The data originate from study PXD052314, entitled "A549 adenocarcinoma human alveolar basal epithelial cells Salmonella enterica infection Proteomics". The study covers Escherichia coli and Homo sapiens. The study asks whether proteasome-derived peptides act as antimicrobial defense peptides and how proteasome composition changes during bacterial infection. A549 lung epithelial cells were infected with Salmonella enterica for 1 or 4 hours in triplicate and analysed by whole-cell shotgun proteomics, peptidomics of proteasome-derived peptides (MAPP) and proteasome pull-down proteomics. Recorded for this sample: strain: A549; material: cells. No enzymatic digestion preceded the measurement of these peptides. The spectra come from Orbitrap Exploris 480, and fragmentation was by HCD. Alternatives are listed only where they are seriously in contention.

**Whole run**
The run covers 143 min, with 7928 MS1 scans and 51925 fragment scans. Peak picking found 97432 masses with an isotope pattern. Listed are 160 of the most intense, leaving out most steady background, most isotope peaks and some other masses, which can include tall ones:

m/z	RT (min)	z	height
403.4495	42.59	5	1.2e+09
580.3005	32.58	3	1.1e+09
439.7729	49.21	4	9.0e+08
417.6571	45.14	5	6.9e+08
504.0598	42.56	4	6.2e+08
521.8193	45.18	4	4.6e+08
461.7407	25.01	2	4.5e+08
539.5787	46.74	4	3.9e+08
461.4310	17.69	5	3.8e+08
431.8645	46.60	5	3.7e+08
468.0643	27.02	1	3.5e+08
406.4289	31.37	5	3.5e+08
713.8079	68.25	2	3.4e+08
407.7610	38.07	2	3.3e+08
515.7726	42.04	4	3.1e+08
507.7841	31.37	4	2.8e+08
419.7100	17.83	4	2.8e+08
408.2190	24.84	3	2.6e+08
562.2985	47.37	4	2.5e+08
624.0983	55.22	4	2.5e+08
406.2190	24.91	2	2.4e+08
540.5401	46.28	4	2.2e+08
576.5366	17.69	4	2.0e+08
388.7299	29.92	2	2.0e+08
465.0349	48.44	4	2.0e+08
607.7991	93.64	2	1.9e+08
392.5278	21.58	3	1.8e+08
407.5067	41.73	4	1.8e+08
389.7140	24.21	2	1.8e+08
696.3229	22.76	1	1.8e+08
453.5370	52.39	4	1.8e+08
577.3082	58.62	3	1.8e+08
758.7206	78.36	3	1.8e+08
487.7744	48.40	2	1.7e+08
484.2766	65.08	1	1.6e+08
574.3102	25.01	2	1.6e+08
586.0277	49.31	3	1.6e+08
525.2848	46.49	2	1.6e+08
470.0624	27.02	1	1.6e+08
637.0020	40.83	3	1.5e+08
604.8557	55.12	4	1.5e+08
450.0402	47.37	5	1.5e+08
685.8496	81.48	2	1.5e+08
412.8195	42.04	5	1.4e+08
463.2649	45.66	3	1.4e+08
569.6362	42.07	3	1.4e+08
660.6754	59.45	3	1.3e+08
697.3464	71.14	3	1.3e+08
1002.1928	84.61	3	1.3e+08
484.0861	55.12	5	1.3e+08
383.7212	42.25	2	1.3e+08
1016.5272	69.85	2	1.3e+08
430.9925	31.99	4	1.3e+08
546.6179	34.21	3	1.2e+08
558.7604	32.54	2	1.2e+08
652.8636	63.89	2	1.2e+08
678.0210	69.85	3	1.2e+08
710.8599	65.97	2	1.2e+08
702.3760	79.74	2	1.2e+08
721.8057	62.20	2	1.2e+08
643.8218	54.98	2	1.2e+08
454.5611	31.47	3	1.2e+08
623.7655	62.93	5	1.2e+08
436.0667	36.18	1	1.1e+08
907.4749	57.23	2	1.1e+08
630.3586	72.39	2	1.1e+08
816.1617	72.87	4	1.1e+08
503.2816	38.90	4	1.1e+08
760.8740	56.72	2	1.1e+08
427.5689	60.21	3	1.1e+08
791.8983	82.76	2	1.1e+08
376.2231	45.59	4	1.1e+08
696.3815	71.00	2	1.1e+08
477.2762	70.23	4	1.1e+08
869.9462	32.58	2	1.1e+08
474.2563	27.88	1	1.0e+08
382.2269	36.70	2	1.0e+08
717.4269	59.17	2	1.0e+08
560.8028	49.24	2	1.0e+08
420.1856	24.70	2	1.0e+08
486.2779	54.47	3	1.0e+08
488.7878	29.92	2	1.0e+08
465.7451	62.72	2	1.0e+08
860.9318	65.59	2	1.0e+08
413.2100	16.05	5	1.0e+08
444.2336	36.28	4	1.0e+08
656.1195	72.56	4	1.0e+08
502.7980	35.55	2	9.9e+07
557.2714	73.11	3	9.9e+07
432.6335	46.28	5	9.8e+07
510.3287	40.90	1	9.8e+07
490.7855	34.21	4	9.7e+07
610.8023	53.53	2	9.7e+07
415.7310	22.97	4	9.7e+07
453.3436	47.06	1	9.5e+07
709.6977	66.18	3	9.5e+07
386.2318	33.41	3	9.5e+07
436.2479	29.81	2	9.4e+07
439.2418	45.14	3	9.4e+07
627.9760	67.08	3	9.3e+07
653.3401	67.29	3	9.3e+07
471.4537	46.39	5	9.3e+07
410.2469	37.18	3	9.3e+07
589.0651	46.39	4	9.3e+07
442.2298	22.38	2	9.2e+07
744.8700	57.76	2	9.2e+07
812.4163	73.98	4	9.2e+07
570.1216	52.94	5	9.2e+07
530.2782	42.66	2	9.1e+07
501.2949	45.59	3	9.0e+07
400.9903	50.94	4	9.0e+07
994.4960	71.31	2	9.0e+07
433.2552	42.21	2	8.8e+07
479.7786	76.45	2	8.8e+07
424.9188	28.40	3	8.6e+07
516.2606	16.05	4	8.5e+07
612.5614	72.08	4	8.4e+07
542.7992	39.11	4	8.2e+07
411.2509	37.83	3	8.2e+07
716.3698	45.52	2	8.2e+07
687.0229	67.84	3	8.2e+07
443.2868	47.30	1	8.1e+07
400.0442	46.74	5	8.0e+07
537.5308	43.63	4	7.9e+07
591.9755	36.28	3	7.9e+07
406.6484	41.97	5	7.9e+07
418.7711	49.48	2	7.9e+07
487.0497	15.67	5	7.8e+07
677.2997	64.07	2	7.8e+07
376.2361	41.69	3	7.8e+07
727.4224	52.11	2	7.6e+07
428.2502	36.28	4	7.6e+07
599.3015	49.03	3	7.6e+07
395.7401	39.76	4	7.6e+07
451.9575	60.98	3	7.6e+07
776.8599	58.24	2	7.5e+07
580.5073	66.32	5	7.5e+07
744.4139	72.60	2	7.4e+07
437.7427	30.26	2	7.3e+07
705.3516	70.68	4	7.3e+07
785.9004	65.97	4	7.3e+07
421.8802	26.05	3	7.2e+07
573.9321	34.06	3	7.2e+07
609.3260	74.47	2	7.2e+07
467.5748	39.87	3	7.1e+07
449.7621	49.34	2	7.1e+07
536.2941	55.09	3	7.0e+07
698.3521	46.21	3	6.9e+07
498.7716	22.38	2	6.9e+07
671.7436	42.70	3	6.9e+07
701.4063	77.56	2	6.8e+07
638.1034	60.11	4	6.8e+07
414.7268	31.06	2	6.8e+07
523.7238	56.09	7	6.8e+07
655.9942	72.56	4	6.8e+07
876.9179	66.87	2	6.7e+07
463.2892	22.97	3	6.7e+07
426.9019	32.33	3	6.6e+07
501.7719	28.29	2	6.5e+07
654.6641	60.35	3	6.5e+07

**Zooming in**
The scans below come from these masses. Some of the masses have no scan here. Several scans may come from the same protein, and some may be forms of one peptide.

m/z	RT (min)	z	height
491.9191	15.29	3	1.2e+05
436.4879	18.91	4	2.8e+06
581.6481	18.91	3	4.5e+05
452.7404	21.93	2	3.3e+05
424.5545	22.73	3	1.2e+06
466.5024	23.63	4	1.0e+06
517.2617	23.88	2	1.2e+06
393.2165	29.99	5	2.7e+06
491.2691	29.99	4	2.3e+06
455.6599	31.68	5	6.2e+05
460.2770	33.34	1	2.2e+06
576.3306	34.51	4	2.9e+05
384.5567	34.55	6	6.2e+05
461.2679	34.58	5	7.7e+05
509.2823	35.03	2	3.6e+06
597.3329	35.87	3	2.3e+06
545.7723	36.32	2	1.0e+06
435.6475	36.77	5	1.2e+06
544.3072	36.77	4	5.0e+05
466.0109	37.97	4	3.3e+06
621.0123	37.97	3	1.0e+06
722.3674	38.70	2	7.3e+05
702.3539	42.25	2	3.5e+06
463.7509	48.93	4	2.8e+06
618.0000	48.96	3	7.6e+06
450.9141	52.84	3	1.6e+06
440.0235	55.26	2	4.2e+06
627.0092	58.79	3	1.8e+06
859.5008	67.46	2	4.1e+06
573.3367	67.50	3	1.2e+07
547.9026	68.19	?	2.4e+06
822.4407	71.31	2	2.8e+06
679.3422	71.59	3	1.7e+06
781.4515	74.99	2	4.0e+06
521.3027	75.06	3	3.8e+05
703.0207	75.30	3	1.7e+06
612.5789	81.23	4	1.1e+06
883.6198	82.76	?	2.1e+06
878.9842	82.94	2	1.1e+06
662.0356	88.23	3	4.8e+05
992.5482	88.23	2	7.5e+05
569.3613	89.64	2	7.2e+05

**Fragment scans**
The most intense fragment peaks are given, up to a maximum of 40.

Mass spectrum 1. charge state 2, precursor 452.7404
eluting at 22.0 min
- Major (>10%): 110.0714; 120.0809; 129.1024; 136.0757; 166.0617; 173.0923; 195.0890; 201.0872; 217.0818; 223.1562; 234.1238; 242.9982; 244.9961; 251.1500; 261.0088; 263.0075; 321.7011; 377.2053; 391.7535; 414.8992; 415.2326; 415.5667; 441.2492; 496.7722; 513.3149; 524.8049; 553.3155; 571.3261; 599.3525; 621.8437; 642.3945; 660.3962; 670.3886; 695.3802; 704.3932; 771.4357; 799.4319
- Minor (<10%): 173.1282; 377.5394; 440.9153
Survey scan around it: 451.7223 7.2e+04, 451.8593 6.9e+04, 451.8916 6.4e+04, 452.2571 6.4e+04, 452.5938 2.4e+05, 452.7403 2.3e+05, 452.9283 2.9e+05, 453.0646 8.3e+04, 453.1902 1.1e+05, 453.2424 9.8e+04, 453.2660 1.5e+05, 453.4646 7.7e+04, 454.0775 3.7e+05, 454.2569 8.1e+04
Potential peptides:
- AELRTVES - likely
Protein: Proteasome activator complex subunit 3 (PSME3, P61289), if the peptide is right
Fragment assignments: y6+ 704.39, b2+ 201.09, b5+ 571.33, b6+ 670.39, b7+ 799.43, y2-H2O+ 217.08, b5-H2O+ 553.32, a2+ 173.09, a6+ 642.39, a7+ 771.44

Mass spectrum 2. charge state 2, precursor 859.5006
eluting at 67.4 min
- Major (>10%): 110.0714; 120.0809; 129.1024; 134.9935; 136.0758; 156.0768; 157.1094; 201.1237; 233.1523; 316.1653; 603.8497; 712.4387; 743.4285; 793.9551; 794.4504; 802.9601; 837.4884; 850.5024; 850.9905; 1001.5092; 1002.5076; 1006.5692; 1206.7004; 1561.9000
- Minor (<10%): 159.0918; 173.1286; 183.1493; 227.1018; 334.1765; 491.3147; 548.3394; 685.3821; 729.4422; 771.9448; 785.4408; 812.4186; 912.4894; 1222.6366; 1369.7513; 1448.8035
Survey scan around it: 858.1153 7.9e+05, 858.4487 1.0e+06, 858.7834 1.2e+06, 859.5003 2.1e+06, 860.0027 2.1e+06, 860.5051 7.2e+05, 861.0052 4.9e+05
Potential peptides:
- RLIISELRNQYVTL - confident
Protein: Proteasome activator complex subunit 3 (PSME3, P61289)
Fragment assignments: y2+ 233.15, y8+ 1006.57, y10+ 1222.64, y12+ 1448.80, y13+ 1561.90, b6+ 712.44, b8++ 491.31, b9++ 548.34, b12++ 743.43, b13++ 793.96, b10-NH3+ 1206.70, b10-NH3++ 603.85, b11-NH3+ 1369.75, b11-NH3++ 685.38, b13-NH3++ 785.44, p-H2O++ 850.50, p-NH3++ 850.99, internal IS-CO 173.13, internal IS 201.12, Imm-Y 136.08, b13++ isotope 794.45

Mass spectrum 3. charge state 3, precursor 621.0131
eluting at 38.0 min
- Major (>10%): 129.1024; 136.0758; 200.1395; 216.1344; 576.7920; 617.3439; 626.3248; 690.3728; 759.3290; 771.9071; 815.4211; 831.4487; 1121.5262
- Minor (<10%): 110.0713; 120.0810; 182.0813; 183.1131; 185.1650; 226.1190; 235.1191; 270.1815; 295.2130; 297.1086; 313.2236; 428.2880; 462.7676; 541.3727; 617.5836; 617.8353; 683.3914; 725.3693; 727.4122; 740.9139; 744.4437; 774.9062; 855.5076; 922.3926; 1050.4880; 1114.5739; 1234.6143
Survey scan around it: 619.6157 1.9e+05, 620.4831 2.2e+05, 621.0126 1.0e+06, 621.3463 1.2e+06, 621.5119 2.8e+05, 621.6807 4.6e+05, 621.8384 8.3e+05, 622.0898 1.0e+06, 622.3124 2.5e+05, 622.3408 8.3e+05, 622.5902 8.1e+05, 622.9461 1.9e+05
Potential peptides:
- AKLVSKIAKYPHVEDY - confident
Protein: Proteasome activator complex subunit 3 (PSME3, P61289)
Fragment assignments: y1+ 182.08, y2+ 297.11, y6+ 759.33, y7+ 922.39, y8+ 1050.49, y9+ 1121.53, y10+ 1234.61, y12++ 725.37, y13++ 774.91, y14++ 831.45, b2+ 200.14, b3+ 313.22, b2-NH3+ 183.11, b3-H2O+ 295.21, internal KLVS 428.29, Imm-H 110.07, Imm-Y 136.08

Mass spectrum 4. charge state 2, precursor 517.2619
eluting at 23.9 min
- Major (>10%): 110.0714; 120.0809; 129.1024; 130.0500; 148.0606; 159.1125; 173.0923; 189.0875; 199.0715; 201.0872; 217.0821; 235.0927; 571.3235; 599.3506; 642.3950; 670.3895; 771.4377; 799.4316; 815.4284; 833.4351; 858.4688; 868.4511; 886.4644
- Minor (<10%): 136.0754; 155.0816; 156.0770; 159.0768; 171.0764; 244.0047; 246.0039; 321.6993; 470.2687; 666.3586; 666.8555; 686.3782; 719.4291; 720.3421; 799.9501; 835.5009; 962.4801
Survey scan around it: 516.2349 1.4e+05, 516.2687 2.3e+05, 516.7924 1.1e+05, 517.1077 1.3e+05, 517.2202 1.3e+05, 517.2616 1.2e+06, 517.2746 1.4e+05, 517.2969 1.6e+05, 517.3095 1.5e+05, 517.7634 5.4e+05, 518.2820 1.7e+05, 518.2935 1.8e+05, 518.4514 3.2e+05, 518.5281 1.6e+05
Potential peptides:
- AELRTVESE - confident
Protein: Proteasome activator complex subunit 3 (PSME3, P61289)
Fragment assignments: y1+ 148.06, y2+ 235.09, y7+ 833.44, y8+ 962.48, b2+ 201.09, b4+ 470.27, b5+ 571.32, b6+ 670.39, b7+ 799.43, b8+ 886.46, y1-H2O+ 130.05, y2-H2O+ 217.08, y7-H2O+ 815.43, b8-H2O+ 868.45, a2+ 173.09, a6+ 642.40, a7+ 771.44, a8+ 858.47

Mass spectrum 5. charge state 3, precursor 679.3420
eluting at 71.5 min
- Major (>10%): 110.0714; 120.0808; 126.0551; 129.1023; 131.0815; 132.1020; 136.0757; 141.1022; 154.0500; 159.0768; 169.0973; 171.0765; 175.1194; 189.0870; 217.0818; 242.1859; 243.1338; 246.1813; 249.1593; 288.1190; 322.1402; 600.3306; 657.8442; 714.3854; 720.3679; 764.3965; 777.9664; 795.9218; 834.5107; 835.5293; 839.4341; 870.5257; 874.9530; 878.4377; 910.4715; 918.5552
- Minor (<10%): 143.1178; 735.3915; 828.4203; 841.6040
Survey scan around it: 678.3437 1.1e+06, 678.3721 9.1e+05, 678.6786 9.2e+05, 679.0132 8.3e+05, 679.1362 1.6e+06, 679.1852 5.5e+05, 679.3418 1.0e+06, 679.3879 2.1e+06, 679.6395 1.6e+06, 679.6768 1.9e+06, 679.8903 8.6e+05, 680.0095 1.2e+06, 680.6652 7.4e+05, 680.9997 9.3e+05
Potential peptides:
- SEAASYLDQISRYYITR - confident
Protein: Proteasome activator complex subunit 3 (PSME3, P61289)
Fragment assignments: y1+ 175.12, y9++ 600.33, y10++ 657.84, y11++ 714.39, y12++ 795.92, y13++ 839.43, y14++ 874.95, y15++ 910.47, b2+ 217.08, b3+ 288.12, a2+ 189.09, internal AS-CO 131.08, internal AS 159.08, internal ASY 322.14, Imm-Y 136.08

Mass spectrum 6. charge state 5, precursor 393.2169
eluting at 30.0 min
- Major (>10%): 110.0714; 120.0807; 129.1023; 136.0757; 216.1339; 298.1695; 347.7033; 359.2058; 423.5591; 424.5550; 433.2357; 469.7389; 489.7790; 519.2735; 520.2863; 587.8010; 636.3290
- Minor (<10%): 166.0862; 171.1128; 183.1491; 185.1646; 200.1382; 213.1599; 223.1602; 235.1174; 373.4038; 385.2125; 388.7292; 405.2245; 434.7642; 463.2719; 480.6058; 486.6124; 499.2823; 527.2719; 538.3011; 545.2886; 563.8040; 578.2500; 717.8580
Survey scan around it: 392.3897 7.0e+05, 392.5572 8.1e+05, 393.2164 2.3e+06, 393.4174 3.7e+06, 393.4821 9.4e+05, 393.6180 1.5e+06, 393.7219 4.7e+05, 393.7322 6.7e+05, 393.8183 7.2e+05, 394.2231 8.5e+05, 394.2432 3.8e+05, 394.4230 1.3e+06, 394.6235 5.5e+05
Potential peptides:
- SKIAKYPHVEDYRRTV - confident
Protein: Proteasome activator complex subunit 3 (PSME3, P61289)
Fragment assignments: y5++ 347.70, y6++ 405.22, y7++ 469.74, y8++ 519.27, y9++ 587.80, y10++ 636.33, y10+++ 424.56, y11++ 717.86, y13+++ 545.29, b2+ 216.13, b8++ 463.27, b10+++ 385.21, b11+++ 423.56, internal AK 200.14, internal PH 235.12, Imm-H 110.07, Imm-Y 136.08

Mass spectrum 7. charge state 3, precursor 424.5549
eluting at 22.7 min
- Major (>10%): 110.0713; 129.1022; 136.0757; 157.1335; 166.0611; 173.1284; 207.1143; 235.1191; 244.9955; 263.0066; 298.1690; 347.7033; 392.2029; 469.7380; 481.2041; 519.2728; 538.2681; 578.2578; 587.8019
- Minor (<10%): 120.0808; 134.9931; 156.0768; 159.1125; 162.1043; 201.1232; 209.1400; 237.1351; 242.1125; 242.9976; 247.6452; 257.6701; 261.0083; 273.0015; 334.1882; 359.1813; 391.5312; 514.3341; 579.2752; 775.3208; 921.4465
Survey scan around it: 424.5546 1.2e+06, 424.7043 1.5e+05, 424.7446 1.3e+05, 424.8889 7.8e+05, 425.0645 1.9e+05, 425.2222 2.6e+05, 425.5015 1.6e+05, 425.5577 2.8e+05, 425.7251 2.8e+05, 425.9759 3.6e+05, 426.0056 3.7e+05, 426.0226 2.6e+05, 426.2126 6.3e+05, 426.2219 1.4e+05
Relative to scan 6, the neutral mass is about 690.41 Da lighter. Shared peaks include scan 6's y5++, y7++, y8++ and y9++.
Potential peptides:
- PHVEDYRRTV - probable
Protein: Proteasome activator complex subunit 3 (PSME3, P61289)
Fragment assignments: y5++ 347.70, y7++ 469.74, y8++ 519.27, y9++ 587.80, y9+++ 392.20, b2+ 235.12, b3+ 334.19, b5+ 578.26, y2-H2O+ 201.12, y7-NH3+ 921.45, internal HV-CO 209.14, internal HV 237.14, internal HVED 481.20, Imm-H 110.07, Imm-Y 136.08

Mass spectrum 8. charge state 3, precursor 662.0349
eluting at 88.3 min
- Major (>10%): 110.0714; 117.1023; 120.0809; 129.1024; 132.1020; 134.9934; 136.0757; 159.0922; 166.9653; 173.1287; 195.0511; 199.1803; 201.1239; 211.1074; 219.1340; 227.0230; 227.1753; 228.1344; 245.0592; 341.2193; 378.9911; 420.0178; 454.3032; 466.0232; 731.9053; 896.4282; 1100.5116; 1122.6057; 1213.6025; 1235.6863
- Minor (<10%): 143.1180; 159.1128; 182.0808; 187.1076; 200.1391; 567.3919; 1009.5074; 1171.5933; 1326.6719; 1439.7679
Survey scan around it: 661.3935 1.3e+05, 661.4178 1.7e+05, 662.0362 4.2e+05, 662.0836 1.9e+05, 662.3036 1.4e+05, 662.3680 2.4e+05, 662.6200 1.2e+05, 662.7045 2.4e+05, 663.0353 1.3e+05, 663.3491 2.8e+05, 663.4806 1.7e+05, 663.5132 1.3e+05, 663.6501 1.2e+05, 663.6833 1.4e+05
Potential peptides:
- VQLLIPRIEDGNNFGVSI - probable
Protein: Proteasome activator complex subunit 3 (PSME3, P61289)
Fragment assignments: y1+ 132.10, y2+ 219.13, b2+ 228.13, b3+ 341.22, b4+ 454.30, b5+ 567.39, b13++ 731.91, y2-H2O+ 201.12, b2-NH3+ 211.11, a2+ 200.14, Imm-F 120.08

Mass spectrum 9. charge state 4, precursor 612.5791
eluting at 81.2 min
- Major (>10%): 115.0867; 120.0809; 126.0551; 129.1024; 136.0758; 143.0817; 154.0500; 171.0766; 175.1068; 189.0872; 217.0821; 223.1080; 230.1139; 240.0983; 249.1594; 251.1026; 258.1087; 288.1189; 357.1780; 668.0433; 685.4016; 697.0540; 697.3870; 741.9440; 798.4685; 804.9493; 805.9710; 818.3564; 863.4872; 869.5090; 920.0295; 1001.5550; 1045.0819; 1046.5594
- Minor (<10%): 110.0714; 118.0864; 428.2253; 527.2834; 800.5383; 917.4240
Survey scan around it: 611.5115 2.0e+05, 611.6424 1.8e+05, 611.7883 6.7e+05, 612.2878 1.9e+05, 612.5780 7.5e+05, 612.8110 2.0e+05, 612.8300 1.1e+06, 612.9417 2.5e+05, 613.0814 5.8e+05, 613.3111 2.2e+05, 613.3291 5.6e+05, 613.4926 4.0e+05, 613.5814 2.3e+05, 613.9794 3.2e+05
Against scan 5, this peptide measures about 411.28 Da heavier. The peaks in common include that scan's b2+ and b3+. Moved by the same mass, divided by the ion's charge: that scan's y9++ to 805.97 (y13++ here), y10++ to 863.49 (y14++ here), y11++ to 920.03 (y15++ here), y12++ to 1001.56 (y16++ here), y13++ to 1045.08 (y17++ here).
Potential peptides:
- SEAASYLDQISRYYITRAKLV - confident
Protein: Proteasome activator complex subunit 3 (PSME3, P61289)
Fragment assignments: y1+ 118.09, y7+ 800.54, y11++ 685.40, y12++ 741.94, y13++ 805.97, y14++ 863.49, y15++ 920.03, y16++ 1001.56, y16+++ 668.04, y17++ 1045.08, y17+++ 697.05, b2+ 217.08, b3+ 288.12, a2+ 189.09, internal AA-CO 115.09, internal AA 143.08, internal SY-CO 223.11, internal AAS 230.11, internal SY 251.10, internal LDQ 357.18, Imm-Y 136.08, y17+++ isotope 697.39

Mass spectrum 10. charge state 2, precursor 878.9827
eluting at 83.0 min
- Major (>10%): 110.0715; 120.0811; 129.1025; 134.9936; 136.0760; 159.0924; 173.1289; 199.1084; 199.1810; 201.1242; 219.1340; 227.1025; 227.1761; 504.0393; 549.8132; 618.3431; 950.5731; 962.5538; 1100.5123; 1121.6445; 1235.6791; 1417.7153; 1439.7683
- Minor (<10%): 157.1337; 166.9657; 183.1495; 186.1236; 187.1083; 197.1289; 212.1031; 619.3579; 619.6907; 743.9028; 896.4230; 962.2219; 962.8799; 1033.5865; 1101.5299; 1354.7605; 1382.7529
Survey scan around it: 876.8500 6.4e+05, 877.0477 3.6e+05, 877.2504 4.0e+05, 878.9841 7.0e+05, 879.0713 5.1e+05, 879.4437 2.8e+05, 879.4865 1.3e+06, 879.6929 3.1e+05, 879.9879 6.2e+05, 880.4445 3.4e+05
Against scan 8, the neutral mass is about 227.13 Da lighter. The peaks in common include scan 8's y2+. Moved by the same mass, divided by the ion's charge: that scan's b4+ to 227.18 (b2+ here), b13++ to 618.34 (b11++ here).
Potential peptides:
- LLIPRIEDGNNFGVSI - confident
Protein: Proteasome activator complex subunit 3 (PSME3, P61289)
Fragment assignments: y2+ 219.13, y13+ 1417.72, b2+ 227.18, b8+ 950.57, b10+ 1121.64, b11+ 1235.68, b11++ 618.34, b12+ 1382.75, b13+ 1439.77, y2-H2O+ 201.12, a2+ 199.18, a12+ 1354.76, Imm-F 120.08

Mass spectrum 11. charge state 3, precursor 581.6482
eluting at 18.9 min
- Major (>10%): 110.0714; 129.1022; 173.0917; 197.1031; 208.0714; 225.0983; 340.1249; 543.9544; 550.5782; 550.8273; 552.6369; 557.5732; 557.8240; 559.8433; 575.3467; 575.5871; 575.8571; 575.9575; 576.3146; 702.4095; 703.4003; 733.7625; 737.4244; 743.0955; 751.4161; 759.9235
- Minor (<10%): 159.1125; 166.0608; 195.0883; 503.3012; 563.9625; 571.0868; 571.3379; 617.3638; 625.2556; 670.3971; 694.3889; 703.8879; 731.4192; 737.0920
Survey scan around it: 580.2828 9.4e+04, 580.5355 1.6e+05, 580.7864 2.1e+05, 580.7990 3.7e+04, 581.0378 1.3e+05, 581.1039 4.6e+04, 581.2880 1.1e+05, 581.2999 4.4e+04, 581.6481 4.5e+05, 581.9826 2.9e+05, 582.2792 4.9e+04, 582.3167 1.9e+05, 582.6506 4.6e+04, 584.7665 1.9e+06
Potential peptides:
- SHDGLDGPTYKKRRL - probable
Protein: Proteasome activator complex subunit 3 (PSME3, P61289)
Fragment assignments: y9++ 559.84, y12++ 702.41, y13++ 759.92, y14+++ 552.64, b2+ 225.10, b3+ 340.12, b6+ 625.26, y13-NH3++ 751.42, a2+ 197.10, Imm-H 110.07

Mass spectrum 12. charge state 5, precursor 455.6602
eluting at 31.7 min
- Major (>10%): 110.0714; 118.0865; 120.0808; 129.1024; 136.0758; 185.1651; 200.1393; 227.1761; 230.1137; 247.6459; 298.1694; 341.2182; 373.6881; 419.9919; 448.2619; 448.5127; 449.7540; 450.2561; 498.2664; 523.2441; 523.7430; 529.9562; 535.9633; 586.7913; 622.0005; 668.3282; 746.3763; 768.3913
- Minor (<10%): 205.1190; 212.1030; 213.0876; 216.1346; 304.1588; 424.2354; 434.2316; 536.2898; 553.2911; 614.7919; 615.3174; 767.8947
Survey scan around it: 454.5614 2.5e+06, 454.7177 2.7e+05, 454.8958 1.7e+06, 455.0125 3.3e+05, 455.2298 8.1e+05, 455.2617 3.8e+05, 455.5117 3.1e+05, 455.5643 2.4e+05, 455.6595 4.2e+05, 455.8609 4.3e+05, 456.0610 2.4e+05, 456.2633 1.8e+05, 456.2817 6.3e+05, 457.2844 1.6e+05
Potential peptides:
- AKLVSKIAKYPHVEDYRRT - probable
Protein: Proteasome activator complex subunit 3 (PSME3, P61289)
Fragment assignments: y4++ 298.17, y9++ 586.79, y10++ 668.33, y12++ 767.89, b2+ 200.14, Imm-H 110.07, Imm-Y 136.08, y12++ isotope 768.39

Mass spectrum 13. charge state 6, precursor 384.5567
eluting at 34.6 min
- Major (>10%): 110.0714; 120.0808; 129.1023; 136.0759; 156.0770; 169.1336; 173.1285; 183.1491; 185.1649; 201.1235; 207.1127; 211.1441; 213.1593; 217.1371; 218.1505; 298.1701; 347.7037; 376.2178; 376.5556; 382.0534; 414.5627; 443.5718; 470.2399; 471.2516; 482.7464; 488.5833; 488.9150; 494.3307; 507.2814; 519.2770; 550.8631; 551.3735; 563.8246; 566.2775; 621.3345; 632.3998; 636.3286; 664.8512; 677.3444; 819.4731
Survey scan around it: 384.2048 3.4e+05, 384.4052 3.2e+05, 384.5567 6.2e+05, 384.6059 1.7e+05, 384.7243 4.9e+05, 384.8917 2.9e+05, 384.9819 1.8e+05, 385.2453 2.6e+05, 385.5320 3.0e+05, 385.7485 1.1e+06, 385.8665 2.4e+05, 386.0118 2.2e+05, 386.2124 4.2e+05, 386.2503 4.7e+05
Compared with scan 6, the neutral mass is about 340.25 Da heavier. Shared peaks include that scan's y5++, y8++ and y10++.
Potential peptides:
- KLVSKIAKYPHVEDYRRTV - possible
Protein: Proteasome activator complex subunit 3 (PSME3, P61289), if the peptide is right
Fragment assignments: y5++ 347.70, y8++ 519.28, y10++ 636.33, y2-H2O+ 201.12, Imm-H 110.07, Imm-Y 136.08

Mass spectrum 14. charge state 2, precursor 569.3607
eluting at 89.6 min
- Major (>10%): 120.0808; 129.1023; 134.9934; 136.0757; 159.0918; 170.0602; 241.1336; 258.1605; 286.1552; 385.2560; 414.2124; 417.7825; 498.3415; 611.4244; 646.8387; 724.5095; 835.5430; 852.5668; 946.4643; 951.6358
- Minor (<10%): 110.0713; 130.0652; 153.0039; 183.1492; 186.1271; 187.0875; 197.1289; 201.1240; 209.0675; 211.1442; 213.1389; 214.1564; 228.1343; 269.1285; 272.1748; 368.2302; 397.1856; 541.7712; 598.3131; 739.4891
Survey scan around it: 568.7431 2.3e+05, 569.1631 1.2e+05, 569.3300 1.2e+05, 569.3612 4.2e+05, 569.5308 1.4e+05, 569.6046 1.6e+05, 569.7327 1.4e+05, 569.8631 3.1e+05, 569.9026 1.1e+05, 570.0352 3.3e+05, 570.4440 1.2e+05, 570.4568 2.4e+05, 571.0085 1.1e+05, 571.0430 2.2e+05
Potential peptides:
- WVQLLIPRI - confident
Protein: Proteasome activator complex subunit 3 (PSME3, P61289)
Fragment assignments: y3+ 385.26, y4+ 498.34, y5+ 611.42, y6+ 724.51, y7+ 852.57, y8+ 951.64, b2+ 286.16, b3+ 414.21, y3-NH3+ 368.23, y7-NH3+ 835.54, b3-NH3+ 397.19, a2+ 258.16, internal IP-CO 183.15, internal IP 211.14, internal VQ 228.13, Imm-W 159.09

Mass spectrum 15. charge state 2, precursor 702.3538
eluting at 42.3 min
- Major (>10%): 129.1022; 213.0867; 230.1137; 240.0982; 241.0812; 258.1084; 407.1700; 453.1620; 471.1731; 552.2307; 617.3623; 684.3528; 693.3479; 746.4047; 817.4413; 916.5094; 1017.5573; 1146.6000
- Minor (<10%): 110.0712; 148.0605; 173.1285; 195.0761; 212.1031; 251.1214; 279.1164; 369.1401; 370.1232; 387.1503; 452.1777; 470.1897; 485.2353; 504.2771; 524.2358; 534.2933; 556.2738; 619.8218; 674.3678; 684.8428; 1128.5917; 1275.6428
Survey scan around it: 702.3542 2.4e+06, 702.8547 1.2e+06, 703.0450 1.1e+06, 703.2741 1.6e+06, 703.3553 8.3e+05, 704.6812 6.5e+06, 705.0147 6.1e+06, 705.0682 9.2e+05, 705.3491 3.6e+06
Potential peptides:
- QEETVAELRTVE - confident
Protein: Proteasome activator complex subunit 3 (PSME3, P61289)
Fragment assignments: y1+ 148.06, y4+ 504.28, y5+ 617.36, y6+ 746.40, y7+ 817.44, y8+ 916.51, y9+ 1017.56, y10+ 1146.60, y11+ 1275.64, b2+ 258.11, b3+ 387.15, y10-H2O+ 1128.59, b2-H2O+ 240.10, b2-NH3+ 241.08, b3-H2O+ 369.14, b3-NH3+ 370.12, b4-H2O+ 470.19, b4-NH3+ 471.17, b11-H2O++ 619.82, a2+ 230.11, p-H2O++ 693.35

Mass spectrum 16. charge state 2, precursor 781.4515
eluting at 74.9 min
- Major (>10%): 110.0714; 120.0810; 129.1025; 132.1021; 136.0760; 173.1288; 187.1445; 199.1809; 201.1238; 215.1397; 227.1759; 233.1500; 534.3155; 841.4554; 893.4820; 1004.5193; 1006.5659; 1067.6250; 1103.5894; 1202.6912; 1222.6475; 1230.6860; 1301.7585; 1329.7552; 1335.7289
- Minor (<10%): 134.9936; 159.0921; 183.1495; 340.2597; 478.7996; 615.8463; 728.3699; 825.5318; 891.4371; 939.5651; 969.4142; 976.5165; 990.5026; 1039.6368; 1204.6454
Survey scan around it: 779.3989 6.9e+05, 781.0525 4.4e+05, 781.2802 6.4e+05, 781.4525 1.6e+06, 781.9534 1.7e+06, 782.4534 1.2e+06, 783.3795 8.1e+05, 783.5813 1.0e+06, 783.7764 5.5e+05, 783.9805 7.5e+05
Relative to scan 2, this peptide measures about 156.10 Da lighter. Shared peaks include that scan's y2+, y8+ and y10+.
Potential peptides:
- LIISELRNQYVTL - confident
Protein: Proteasome activator complex subunit 3 (PSME3, P61289)
Fragment assignments: y1+ 132.10, y2+ 233.15, y7+ 893.48, y8+ 1006.57, y10+ 1222.65, y11+ 1335.73, b2+ 227.18, b3+ 340.26, b8+ 939.57, b9+ 1067.63, b9++ 534.32, b10+ 1230.69, b10++ 615.85, b11+ 1329.76, y2-H2O+ 215.14, a2+ 199.18, a10+ 1202.69, a11+ 1301.76, internal IS-CO 173.13, internal IS 201.12, Imm-Y 136.08

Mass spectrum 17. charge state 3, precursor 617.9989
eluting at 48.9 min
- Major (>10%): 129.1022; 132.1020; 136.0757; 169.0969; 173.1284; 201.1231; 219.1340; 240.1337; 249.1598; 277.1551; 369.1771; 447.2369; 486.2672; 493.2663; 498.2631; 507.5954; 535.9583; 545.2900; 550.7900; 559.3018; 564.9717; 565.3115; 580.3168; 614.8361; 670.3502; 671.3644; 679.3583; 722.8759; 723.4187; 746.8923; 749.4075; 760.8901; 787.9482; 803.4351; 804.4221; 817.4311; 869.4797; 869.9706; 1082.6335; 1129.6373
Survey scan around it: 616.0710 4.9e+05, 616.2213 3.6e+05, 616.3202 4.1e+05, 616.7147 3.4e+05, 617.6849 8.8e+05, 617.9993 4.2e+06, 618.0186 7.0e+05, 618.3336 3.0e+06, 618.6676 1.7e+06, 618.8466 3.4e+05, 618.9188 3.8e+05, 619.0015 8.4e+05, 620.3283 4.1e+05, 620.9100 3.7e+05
Potential peptides:
- RRTVTEIDEKEYISL - confident
Protein: Proteasome activator complex subunit 3 (PSME3, P61289)
Fragment assignments: y1+ 132.10, y2+ 219.13, b8++ 486.27, b9++ 550.79, b10++ 614.84, b11++ 679.36, b12++ 760.89, b13++ 817.43, y2-H2O+ 201.12, b11-H2O++ 670.35, Imm-Y 136.08

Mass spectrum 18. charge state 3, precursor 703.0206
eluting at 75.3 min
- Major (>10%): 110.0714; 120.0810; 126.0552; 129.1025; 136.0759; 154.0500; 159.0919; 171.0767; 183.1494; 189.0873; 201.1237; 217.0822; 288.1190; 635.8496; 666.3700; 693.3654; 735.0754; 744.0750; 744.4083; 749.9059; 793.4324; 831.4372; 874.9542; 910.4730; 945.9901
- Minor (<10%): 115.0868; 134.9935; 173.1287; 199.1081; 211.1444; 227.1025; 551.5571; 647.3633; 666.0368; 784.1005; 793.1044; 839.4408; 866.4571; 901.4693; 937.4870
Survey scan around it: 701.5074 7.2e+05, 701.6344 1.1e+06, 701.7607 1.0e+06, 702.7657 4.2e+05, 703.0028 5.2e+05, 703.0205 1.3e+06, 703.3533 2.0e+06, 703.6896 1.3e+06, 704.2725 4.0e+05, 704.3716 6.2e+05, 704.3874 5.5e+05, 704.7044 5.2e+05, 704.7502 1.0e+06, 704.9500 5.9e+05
Relative to scan 5, this peptide measures about 71.04 Da heavier. Recurring here: that scan's b2+ and b3+. Shifted by that mass, divided by the ion's charge: that scan's y9++ to 635.85 (y10++ here), y10++ to 693.37 (y11++ here), y11++ to 749.91 (y12++ here), y12++ to 831.44 (y13++ here), y13++ to 874.95 (y14++ here).
Potential peptides:
- SEAASYLDQISRYYITRA - probable
Protein: Proteasome activator complex subunit 3 (PSME3, P61289)
Fragment assignments: y10++ 635.85, y11++ 693.37, y12++ 749.91, y13++ 831.44, y14++ 874.95, y15++ 910.47, y16++ 945.99, b2+ 217.08, b3+ 288.12, y15-H2O++ 901.47, a2+ 189.09, internal IS-CO 173.13, internal IS 201.12, Imm-Y 136.08

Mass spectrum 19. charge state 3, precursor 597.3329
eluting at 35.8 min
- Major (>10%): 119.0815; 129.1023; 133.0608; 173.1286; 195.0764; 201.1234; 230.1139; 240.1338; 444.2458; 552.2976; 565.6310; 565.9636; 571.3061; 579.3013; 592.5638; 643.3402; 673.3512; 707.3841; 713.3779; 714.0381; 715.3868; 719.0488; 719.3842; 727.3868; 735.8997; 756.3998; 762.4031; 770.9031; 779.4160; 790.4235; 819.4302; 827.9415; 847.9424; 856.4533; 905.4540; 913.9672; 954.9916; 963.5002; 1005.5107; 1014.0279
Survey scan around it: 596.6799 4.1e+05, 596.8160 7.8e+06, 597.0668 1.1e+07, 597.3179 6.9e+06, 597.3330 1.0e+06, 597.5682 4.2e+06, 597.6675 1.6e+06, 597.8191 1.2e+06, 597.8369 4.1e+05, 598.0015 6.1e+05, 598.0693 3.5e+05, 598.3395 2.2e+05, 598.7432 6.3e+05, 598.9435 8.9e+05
Potential peptides:
- KLVSKIAKYPHVEDY - possible
Protein: Proteasome activator complex subunit 3 (PSME3, P61289), if the peptide is right
Fragment assignments: y11-NH3++ 673.35

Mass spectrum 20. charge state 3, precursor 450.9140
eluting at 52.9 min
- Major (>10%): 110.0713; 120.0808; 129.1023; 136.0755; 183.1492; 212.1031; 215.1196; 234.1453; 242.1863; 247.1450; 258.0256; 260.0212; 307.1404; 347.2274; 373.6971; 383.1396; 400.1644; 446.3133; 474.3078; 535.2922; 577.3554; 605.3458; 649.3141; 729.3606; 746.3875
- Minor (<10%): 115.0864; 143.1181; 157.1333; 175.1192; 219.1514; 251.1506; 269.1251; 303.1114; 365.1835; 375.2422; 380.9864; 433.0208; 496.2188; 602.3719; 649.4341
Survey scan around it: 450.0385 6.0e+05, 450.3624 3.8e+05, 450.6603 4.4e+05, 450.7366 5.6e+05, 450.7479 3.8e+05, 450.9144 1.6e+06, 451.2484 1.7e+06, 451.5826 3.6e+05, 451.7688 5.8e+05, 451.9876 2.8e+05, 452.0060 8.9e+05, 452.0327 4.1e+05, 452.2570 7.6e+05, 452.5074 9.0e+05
Potential peptides:
- KVFVMPNGMLKS - confident
Protein: Proteasome activator complex subunit 3 (PSME3, P61289)
Fragment assignments: y2+ 234.15, y3+ 347.23, y5+ 535.29, y7+ 746.39, y7++ 373.70, b3+ 375.24, b4+ 474.31, b5+ 605.35, y7-NH3+ 729.36, y7-NH3++ 365.18, a4+ 446.31, a5+ 577.36, internal PNG 269.13, internal NGM 303.11, internal MPNG 400.16, Imm-F 120.08

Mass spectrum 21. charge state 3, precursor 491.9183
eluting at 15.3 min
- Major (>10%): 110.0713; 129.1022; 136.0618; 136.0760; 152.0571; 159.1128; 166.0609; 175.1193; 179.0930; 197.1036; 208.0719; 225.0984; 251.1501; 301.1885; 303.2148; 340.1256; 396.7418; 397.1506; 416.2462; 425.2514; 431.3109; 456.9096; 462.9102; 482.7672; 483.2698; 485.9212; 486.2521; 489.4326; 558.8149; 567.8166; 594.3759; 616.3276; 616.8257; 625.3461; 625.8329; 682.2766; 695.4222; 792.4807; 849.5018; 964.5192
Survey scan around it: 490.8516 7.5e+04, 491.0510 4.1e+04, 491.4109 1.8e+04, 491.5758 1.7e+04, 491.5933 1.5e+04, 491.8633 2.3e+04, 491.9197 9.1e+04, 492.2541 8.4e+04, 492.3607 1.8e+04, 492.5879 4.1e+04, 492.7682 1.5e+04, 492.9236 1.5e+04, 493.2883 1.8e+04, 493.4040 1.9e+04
Compared with scan 11, this peptide measures about 269.19 Da lighter. Recurring here: scan 11's b2+ and b3+. Moved by the same mass, divided by the ion's charge: scan 11's y9++ to 425.25 (y7++ here), y12++ to 567.82 (y10++ here), y14+++ to 462.91 (y12+++ here).
Potential peptides:
- SHDGLDGPTYKKR - confident
Protein: Proteasome activator complex subunit 3 (PSME3, P61289)
Fragment assignments: y1+ 175.12, y2+ 303.21, y3+ 431.31, y4+ 594.38, y5+ 695.42, y6+ 792.48, y6++ 396.74, y7+ 849.50, y7++ 425.25, y8+ 964.52, y8++ 482.77, y10++ 567.82, y12+++ 462.91, b2+ 225.10, b3+ 340.13, b4+ 397.15, b7+ 682.28, y7-H2O++ 416.25, y10-H2O++ 558.81, y11-H2O++ 616.33, y11-NH3++ 616.83, a2+ 197.10, p-H2O+++ 485.92, p-NH3+++ 486.25, Imm-H 110.07, Imm-Y 136.08, y8++ isotope 483.27

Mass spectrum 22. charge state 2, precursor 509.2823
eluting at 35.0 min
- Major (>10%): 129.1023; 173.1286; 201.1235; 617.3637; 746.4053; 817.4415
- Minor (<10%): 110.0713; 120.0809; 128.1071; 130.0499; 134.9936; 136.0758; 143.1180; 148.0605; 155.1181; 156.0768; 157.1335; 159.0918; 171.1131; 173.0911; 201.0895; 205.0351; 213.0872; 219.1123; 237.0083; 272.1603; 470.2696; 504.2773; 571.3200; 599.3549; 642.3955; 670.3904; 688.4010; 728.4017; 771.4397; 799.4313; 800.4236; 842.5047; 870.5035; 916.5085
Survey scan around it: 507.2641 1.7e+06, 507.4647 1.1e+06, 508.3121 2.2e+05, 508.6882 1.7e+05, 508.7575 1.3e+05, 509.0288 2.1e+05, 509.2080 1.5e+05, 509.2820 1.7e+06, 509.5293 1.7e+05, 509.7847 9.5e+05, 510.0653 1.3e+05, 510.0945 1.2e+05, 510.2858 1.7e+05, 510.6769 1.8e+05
Compared with scan 15, the neutral mass is about 386.14 Da lighter. The peaks in common include that scan's y1+, y4+, y5+, y6+, y7+ and y8+.
Potential peptides:
- TVAELRTVE - confident
Protein: Proteasome activator complex subunit 3 (PSME3, P61289)
Fragment assignments: y1+ 148.06, y4+ 504.28, y5+ 617.36, y6+ 746.41, y7+ 817.44, y8+ 916.51, b2+ 201.12, b3+ 272.16, b6+ 670.39, b7+ 771.44, b8+ 870.50, y1-H2O+ 130.05, y5-H2O+ 599.35, y7-H2O+ 799.43, a2+ 173.13, a6+ 642.40, a8+ 842.50, internal VA-CO 143.12, internal VA 171.11, internal AELR 470.27

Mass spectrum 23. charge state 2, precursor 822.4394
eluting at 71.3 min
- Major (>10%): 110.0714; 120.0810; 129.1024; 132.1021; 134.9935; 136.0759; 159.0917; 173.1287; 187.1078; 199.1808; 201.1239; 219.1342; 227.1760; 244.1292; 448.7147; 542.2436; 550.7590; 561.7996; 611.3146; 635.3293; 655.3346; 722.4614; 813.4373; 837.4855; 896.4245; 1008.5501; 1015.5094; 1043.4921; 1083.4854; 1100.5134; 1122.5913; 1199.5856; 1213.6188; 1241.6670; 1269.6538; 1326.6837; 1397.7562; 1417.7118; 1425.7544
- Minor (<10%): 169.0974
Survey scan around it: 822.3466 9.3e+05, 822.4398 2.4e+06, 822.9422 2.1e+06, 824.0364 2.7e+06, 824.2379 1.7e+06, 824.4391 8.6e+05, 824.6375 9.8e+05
Against scan 10, the neutral mass is about 113.09 Da lighter. The peaks in common include that scan's b2+, y2+ and y13+. Shifted by that mass, divided by the ion's charge: that scan's b8+ to 837.49 (b7+ here), b10+ to 1008.55 (b9+ here), b11+ to 1122.59 (b10+ here), b11++ to 561.80 (b10++ here), b12+ to 1269.65 (b11+ here).
Potential peptides:
- LIPRIEDGNNFGVSI - confident
Protein: Proteasome activator complex subunit 3 (PSME3, P61289)
Fragment assignments: y1+ 132.10, y2+ 219.13, y13+ 1417.71, b2+ 227.18, b6+ 722.46, b7+ 837.49, b9+ 1008.55, b10+ 1122.59, b10++ 561.80, b11+ 1269.65, b11++ 635.33, b12+ 1326.68, b13+ 1425.75, y2-H2O+ 201.12, b12-NH3++ 655.33, a2+ 199.18, a11+ 1241.67, a13+ 1397.76, p-H2O++ 813.44, internal VS-H2O 169.10, internal VS 187.11, internal GVS 244.13, internal PRIED 611.31, Imm-F 120.08

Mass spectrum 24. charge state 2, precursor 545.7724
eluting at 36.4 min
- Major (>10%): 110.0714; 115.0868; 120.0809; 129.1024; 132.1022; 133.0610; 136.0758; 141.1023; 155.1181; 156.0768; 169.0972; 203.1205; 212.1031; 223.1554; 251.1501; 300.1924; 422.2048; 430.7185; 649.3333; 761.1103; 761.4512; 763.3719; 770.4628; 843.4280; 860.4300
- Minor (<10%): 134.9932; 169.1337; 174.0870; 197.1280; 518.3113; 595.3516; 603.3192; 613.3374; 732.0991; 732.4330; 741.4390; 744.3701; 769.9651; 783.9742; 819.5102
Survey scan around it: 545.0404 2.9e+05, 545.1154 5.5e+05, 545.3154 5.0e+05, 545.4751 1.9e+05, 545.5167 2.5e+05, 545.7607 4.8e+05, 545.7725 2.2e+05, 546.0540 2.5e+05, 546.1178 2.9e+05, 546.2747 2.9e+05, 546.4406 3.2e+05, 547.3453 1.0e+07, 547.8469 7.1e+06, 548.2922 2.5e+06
Potential peptides:
- VMPNGMLKSN - probable
Protein: Proteasome activator complex subunit 3 (PSME3, P61289)
Fragment assignments: y1+ 133.06, y6+ 649.33, y7+ 763.37, y8+ 860.43, y8++ 430.72, y8-NH3++ 422.20, a2+ 203.12

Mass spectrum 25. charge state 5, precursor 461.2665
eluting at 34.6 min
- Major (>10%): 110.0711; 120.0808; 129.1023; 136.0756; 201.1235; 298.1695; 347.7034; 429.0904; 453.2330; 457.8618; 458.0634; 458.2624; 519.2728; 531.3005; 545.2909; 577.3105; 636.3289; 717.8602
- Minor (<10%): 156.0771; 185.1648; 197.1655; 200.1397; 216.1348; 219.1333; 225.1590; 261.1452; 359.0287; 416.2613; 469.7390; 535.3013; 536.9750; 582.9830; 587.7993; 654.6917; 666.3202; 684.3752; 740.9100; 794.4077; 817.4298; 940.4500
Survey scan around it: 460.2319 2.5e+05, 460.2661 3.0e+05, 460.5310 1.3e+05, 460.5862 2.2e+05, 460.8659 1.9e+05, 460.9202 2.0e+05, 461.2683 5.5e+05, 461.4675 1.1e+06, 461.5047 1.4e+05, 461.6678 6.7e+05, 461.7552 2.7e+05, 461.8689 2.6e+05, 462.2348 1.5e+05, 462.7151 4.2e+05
Compared with scan 6, the neutral mass is about 340.25 Da heavier. The peaks in common include scan 6's y5++, y7++, y8++, y9++, y10++, y11++ and y13+++. Shifted by that mass, divided by the ion's charge: that scan's b11+++ to 536.98 (b14+++ here).
Potential peptides:
- KLVSKIAKYPHVEDYRRTV - confident
Protein: Proteasome activator complex subunit 3 (PSME3, P61289)
Fragment assignments: y2+ 219.13, y5++ 347.70, y7++ 469.74, y8++ 519.27, y9++ 587.80, y10++ 636.33, y11++ 717.86, y13++ 817.43, y13+++ 545.29, y14+++ 582.98, y16+++ 654.69, b14+++ 536.98, y2-H2O+ 201.12, b2-NH3+ 225.16, p-NH3^5 457.86, internal AK 200.14, internal SK 216.13, Imm-H 110.07, Imm-Y 136.08, p-NH3^5 isotope 458.06, p-NH3^5 2nd isotope 458.26

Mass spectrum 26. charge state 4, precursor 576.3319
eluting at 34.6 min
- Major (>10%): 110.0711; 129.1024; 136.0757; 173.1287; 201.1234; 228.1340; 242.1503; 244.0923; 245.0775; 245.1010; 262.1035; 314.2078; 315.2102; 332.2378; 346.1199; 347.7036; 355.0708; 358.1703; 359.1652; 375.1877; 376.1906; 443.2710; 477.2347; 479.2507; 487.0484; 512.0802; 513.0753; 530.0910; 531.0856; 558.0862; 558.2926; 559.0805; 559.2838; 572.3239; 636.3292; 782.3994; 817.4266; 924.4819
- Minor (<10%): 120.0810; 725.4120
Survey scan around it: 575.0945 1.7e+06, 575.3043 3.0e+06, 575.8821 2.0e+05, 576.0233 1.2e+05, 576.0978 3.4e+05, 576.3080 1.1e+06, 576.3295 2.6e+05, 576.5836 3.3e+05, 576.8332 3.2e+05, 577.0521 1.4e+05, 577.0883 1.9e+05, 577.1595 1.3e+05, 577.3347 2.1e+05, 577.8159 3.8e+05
The same neutral mass as scan 25, at another charge and at about the same time. Recurring here: scan 25's y5++, y10++ and y13++.
Potential peptides:
- KLVSKIAKYPHVEDYRRTV - possible
Protein: Proteasome activator complex subunit 3 (PSME3, P61289), if the peptide is right
Fragment assignments: y5++ 347.70, y10++ 636.33, y13++ 817.43, y18+++ 725.41, y2-H2O+ 201.12, Imm-H 110.07, Imm-Y 136.08

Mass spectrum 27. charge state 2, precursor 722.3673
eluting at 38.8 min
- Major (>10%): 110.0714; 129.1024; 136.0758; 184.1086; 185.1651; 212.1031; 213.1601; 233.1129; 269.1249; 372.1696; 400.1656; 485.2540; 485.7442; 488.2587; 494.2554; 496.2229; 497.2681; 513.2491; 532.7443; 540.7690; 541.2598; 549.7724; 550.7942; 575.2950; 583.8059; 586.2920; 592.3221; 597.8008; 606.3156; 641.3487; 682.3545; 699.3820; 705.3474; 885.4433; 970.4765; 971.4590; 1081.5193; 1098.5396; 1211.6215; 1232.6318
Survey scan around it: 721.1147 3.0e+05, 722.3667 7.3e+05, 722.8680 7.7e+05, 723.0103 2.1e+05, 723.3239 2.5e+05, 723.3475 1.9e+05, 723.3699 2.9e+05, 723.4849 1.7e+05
Potential peptides:
- PNGMLKSNQQLVD - confident
Protein: Proteasome activator complex subunit 3 (PSME3, P61289)
Fragment assignments: y2+ 233.11, y11+ 1232.63, b2+ 212.10, b3+ 269.12, b4+ 400.17, b5+ 513.25, b6+ 641.35, b9+ 970.48, b9++ 485.74, b10+ 1098.54, b10++ 549.77, b11+ 1211.62, b11++ 606.32, b5-NH3+ 496.22, b10-NH3+ 1081.52, b10-H2O++ 540.77, b10-NH3++ 541.26, b11-NH3++ 597.80, a2+ 184.11, a4+ 372.17, a5+ 485.25, internal LV-CO 185.17, internal LV 213.16

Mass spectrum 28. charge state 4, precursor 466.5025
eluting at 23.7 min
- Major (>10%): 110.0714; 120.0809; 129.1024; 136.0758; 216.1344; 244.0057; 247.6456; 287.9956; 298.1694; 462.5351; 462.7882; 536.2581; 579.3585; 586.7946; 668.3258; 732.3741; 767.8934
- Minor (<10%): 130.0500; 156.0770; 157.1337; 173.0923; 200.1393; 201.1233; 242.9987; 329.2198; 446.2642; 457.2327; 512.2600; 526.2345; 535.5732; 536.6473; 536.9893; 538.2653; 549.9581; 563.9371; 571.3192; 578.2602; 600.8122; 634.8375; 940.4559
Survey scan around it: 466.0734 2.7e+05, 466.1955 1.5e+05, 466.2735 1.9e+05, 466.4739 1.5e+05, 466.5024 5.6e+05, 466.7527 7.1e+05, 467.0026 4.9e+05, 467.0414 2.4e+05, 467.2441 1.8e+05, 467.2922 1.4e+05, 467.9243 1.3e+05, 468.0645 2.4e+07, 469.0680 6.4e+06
Against scan 6, the neutral mass is about 99.07 Da lighter. Shared peaks include that scan's b2+. Shifted by that mass, divided by the ion's charge: scan 6's y5++ to 298.17 (y4++ here), y9++ to 538.27 (y8++ here), y10++ to 586.79 (y9++ here), y11++ to 668.33 (y10++ here), y13+++ to 512.26 (y12+++ here).
Potential peptides:
- SKIAKYPHVEDYRRT - confident
Protein: Proteasome activator complex subunit 3 (PSME3, P61289)
Fragment assignments: y4++ 298.17, y8++ 538.27, y9++ 586.79, y10++ 668.33, y11++ 732.37, y12++ 767.89, y12+++ 512.26, y13+++ 549.96, b2+ 216.13, b3+ 329.22, b11++ 634.84, internal AK 200.14, internal PHVED 578.26, Imm-H 110.07, Imm-Y 136.08

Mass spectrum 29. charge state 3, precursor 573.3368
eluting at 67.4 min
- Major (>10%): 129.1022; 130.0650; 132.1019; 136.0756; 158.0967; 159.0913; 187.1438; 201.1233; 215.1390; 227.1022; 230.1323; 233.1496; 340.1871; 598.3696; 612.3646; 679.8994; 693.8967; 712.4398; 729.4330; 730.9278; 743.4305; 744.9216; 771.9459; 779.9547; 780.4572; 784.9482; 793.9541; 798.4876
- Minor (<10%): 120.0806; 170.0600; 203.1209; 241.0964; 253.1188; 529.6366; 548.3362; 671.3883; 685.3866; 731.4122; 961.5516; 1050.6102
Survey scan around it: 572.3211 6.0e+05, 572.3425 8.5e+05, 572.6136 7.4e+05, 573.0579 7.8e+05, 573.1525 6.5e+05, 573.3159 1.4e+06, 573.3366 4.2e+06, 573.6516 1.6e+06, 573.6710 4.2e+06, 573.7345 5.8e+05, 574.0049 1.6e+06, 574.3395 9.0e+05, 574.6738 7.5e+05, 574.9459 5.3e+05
Same neutral mass as scan 2, at another charge and at about the same time. The peaks in common include that scan's b6+, b9++, b12++, b13++ and y2+.
Potential peptides:
- RLIISELRNQYVTL - probable
Protein: Proteasome activator complex subunit 3 (PSME3, P61289)
Fragment assignments: y1+ 132.10, y2+ 233.15, b6+ 712.44, b9++ 548.34, b10++ 612.36, b11++ 693.90, b12++ 743.43, b13++ 793.95, y2-H2O+ 215.14, b11-NH3++ 685.39, b13-H2O++ 784.95, internal IS 201.12, Imm-Y 136.08

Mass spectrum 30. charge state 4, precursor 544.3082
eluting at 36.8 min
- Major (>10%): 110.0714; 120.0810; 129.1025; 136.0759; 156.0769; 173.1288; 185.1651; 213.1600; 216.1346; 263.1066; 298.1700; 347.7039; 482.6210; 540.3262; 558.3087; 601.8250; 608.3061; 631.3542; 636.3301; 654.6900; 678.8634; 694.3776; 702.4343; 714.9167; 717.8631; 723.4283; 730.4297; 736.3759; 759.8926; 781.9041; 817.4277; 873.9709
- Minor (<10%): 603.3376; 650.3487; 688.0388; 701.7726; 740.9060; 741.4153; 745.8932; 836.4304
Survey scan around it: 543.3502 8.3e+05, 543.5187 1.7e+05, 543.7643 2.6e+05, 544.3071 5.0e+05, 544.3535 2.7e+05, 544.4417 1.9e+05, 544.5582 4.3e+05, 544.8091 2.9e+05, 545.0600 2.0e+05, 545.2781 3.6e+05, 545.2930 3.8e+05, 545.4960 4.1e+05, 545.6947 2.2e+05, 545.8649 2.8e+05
Against scan 25, the neutral mass is about 128.09 Da lighter. The peaks in common include that scan's y5++, y10++, y11++, y13++ and y16+++.
Potential peptides:
- LVSKIAKYPHVEDYRRTV - probable
Protein: Proteasome activator complex subunit 3 (PSME3, P61289)
Fragment assignments: y5++ 347.70, y10++ 636.33, y11++ 717.86, y12++ 781.90, y13++ 817.43, y14++ 873.97, y16+++ 654.69, b2+ 213.16, b13++ 740.91, a2+ 185.17, Imm-H 110.07, Imm-Y 136.08

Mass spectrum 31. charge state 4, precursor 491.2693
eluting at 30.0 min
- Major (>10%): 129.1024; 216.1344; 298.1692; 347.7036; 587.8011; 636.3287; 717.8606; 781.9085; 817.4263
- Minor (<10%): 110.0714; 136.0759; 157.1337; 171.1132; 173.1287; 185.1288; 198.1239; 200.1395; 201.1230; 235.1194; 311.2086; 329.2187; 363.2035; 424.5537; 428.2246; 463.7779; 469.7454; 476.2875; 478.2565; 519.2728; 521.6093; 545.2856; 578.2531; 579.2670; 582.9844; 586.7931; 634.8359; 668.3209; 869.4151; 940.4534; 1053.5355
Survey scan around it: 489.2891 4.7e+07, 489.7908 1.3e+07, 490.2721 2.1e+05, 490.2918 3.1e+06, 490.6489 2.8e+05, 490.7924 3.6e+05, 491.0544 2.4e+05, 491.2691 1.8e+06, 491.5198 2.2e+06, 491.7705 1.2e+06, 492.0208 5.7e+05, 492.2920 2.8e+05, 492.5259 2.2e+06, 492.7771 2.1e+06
Same neutral mass as scan 6, in a different charge state and at about the same time. Recurring here: scan 6's b2+, y5++, y8++, y9++, y10++, y10+++, y11++ and y13+++.
Potential peptides:
- SKIAKYPHVEDYRRTV - confident
Protein: Proteasome activator complex subunit 3 (PSME3, P61289)
Fragment assignments: y5++ 347.70, y8++ 519.27, y9++ 587.80, y10++ 636.33, y10+++ 424.55, y11++ 717.86, y12++ 781.91, y12+++ 521.61, y13++ 817.43, y13+++ 545.29, y14+++ 582.98, b2+ 216.13, b3+ 329.22, b11++ 634.84, y2-H2O+ 201.12, b2-H2O+ 198.12, b3-H2O+ 311.21, internal IA-CO 157.13, internal IA 185.13, internal AK 200.14, internal PH 235.12, internal AKY 363.20, internal IAKY 476.29, internal PHVED 578.25, Imm-H 110.07, Imm-Y 136.08

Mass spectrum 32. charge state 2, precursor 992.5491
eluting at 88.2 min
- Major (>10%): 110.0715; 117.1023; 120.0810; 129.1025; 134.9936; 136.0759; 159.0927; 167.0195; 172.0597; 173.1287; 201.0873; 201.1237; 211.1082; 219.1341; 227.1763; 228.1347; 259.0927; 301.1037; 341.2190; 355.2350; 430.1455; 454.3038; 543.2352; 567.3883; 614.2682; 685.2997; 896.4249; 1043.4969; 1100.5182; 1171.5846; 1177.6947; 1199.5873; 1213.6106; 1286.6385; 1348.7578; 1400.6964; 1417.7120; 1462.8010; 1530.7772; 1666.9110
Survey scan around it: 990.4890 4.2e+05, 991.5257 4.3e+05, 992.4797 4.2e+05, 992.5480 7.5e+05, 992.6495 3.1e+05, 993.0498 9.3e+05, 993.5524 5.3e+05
The same neutral mass as scan 8, in a different charge state and at about the same time. Recurring here: scan 8's b2+, b3+, b4+, b5+ and y2+.
Potential peptides:
- VQLLIPRIEDGNNFGVSI - confident
Protein: Proteasome activator complex subunit 3 (PSME3, P61289)
Fragment assignments: y2+ 219.13, y13+ 1417.71, b2+ 228.13, b3+ 341.22, b4+ 454.30, b5+ 567.39, b10+ 1177.69, b12+ 1348.76, b13+ 1462.80, y2-H2O+ 201.12, y13-NH3+ 1400.70, b2-NH3+ 211.11, internal LL 227.18, internal QLL 355.24, Imm-F 120.08

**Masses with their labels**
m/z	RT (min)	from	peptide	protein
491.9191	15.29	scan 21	SHDGLDGPTYKKR	PSME3
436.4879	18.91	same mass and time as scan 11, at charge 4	SHDGLDGPTYKKRRL	PSME3
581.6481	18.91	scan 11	SHDGLDGPTYKKRRL	PSME3
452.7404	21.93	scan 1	AELRTVES (uncertain)	PSME3, if the peptide is right
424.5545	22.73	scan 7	PHVEDYRRTV	PSME3
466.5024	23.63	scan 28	SKIAKYPHVEDYRRT	PSME3
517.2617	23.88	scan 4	AELRTVESE	PSME3
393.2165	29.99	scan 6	SKIAKYPHVEDYRRTV	PSME3
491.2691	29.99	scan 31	SKIAKYPHVEDYRRTV	PSME3
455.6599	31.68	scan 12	AKLVSKIAKYPHVEDYRRT	PSME3
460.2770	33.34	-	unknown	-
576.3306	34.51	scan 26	KLVSKIAKYPHVEDYRRTV (uncertain)	PSME3, if the peptide is right
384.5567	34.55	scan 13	KLVSKIAKYPHVEDYRRTV (uncertain)	PSME3, if the peptide is right
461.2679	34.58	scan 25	KLVSKIAKYPHVEDYRRTV	PSME3
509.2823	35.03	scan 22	TVAELRTVE	PSME3
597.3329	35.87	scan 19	KLVSKIAKYPHVEDY (uncertain)	PSME3, if the peptide is right
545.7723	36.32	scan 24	VMPNGMLKSN	PSME3
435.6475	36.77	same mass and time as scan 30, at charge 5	LVSKIAKYPHVEDYRRTV	PSME3
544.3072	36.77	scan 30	LVSKIAKYPHVEDYRRTV	PSME3
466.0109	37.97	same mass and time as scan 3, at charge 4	AKLVSKIAKYPHVEDY	PSME3
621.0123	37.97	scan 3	AKLVSKIAKYPHVEDY	PSME3
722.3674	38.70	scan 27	PNGMLKSNQQLVD	PSME3
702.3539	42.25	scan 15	QEETVAELRTVE	PSME3
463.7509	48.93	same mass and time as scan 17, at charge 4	RRTVTEIDEKEYISL	PSME3
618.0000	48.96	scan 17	RRTVTEIDEKEYISL	PSME3
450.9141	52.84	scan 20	KVFVMPNGMLKS	PSME3
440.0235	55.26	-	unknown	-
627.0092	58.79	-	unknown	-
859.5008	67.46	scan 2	RLIISELRNQYVTL	PSME3
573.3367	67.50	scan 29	RLIISELRNQYVTL	PSME3
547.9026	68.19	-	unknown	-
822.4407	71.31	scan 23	LIPRIEDGNNFGVSI	PSME3
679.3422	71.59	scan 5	SEAASYLDQISRYYITR	PSME3
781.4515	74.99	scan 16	LIISELRNQYVTL	PSME3
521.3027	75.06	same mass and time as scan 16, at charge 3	LIISELRNQYVTL	PSME3
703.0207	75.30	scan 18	SEAASYLDQISRYYITRA	PSME3
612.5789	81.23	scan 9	SEAASYLDQISRYYITRAKLV	PSME3
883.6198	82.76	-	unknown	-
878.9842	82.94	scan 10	LLIPRIEDGNNFGVSI	PSME3
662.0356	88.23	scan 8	VQLLIPRIEDGNNFGVSI	PSME3
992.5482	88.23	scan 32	VQLLIPRIEDGNNFGVSI	PSME3
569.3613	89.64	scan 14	WVQLLIPRI	PSME3

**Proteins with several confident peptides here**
- Scans 2, 3, 4, 5, 6, 7, 8, 9, 10, 11, 12, 14, 15, 16, 17, 18, 20, 21, 22, 23, 24, 25, 27, 28, 29, 30, 31 and 32: 25 peptides of Proteasome activator complex subunit 3 (PSME3, P61289). These scans cover residues 75-89, 100-117 and 139-231 of its 254 residues. Scans 1, 13, 19 and 26 may belong here too.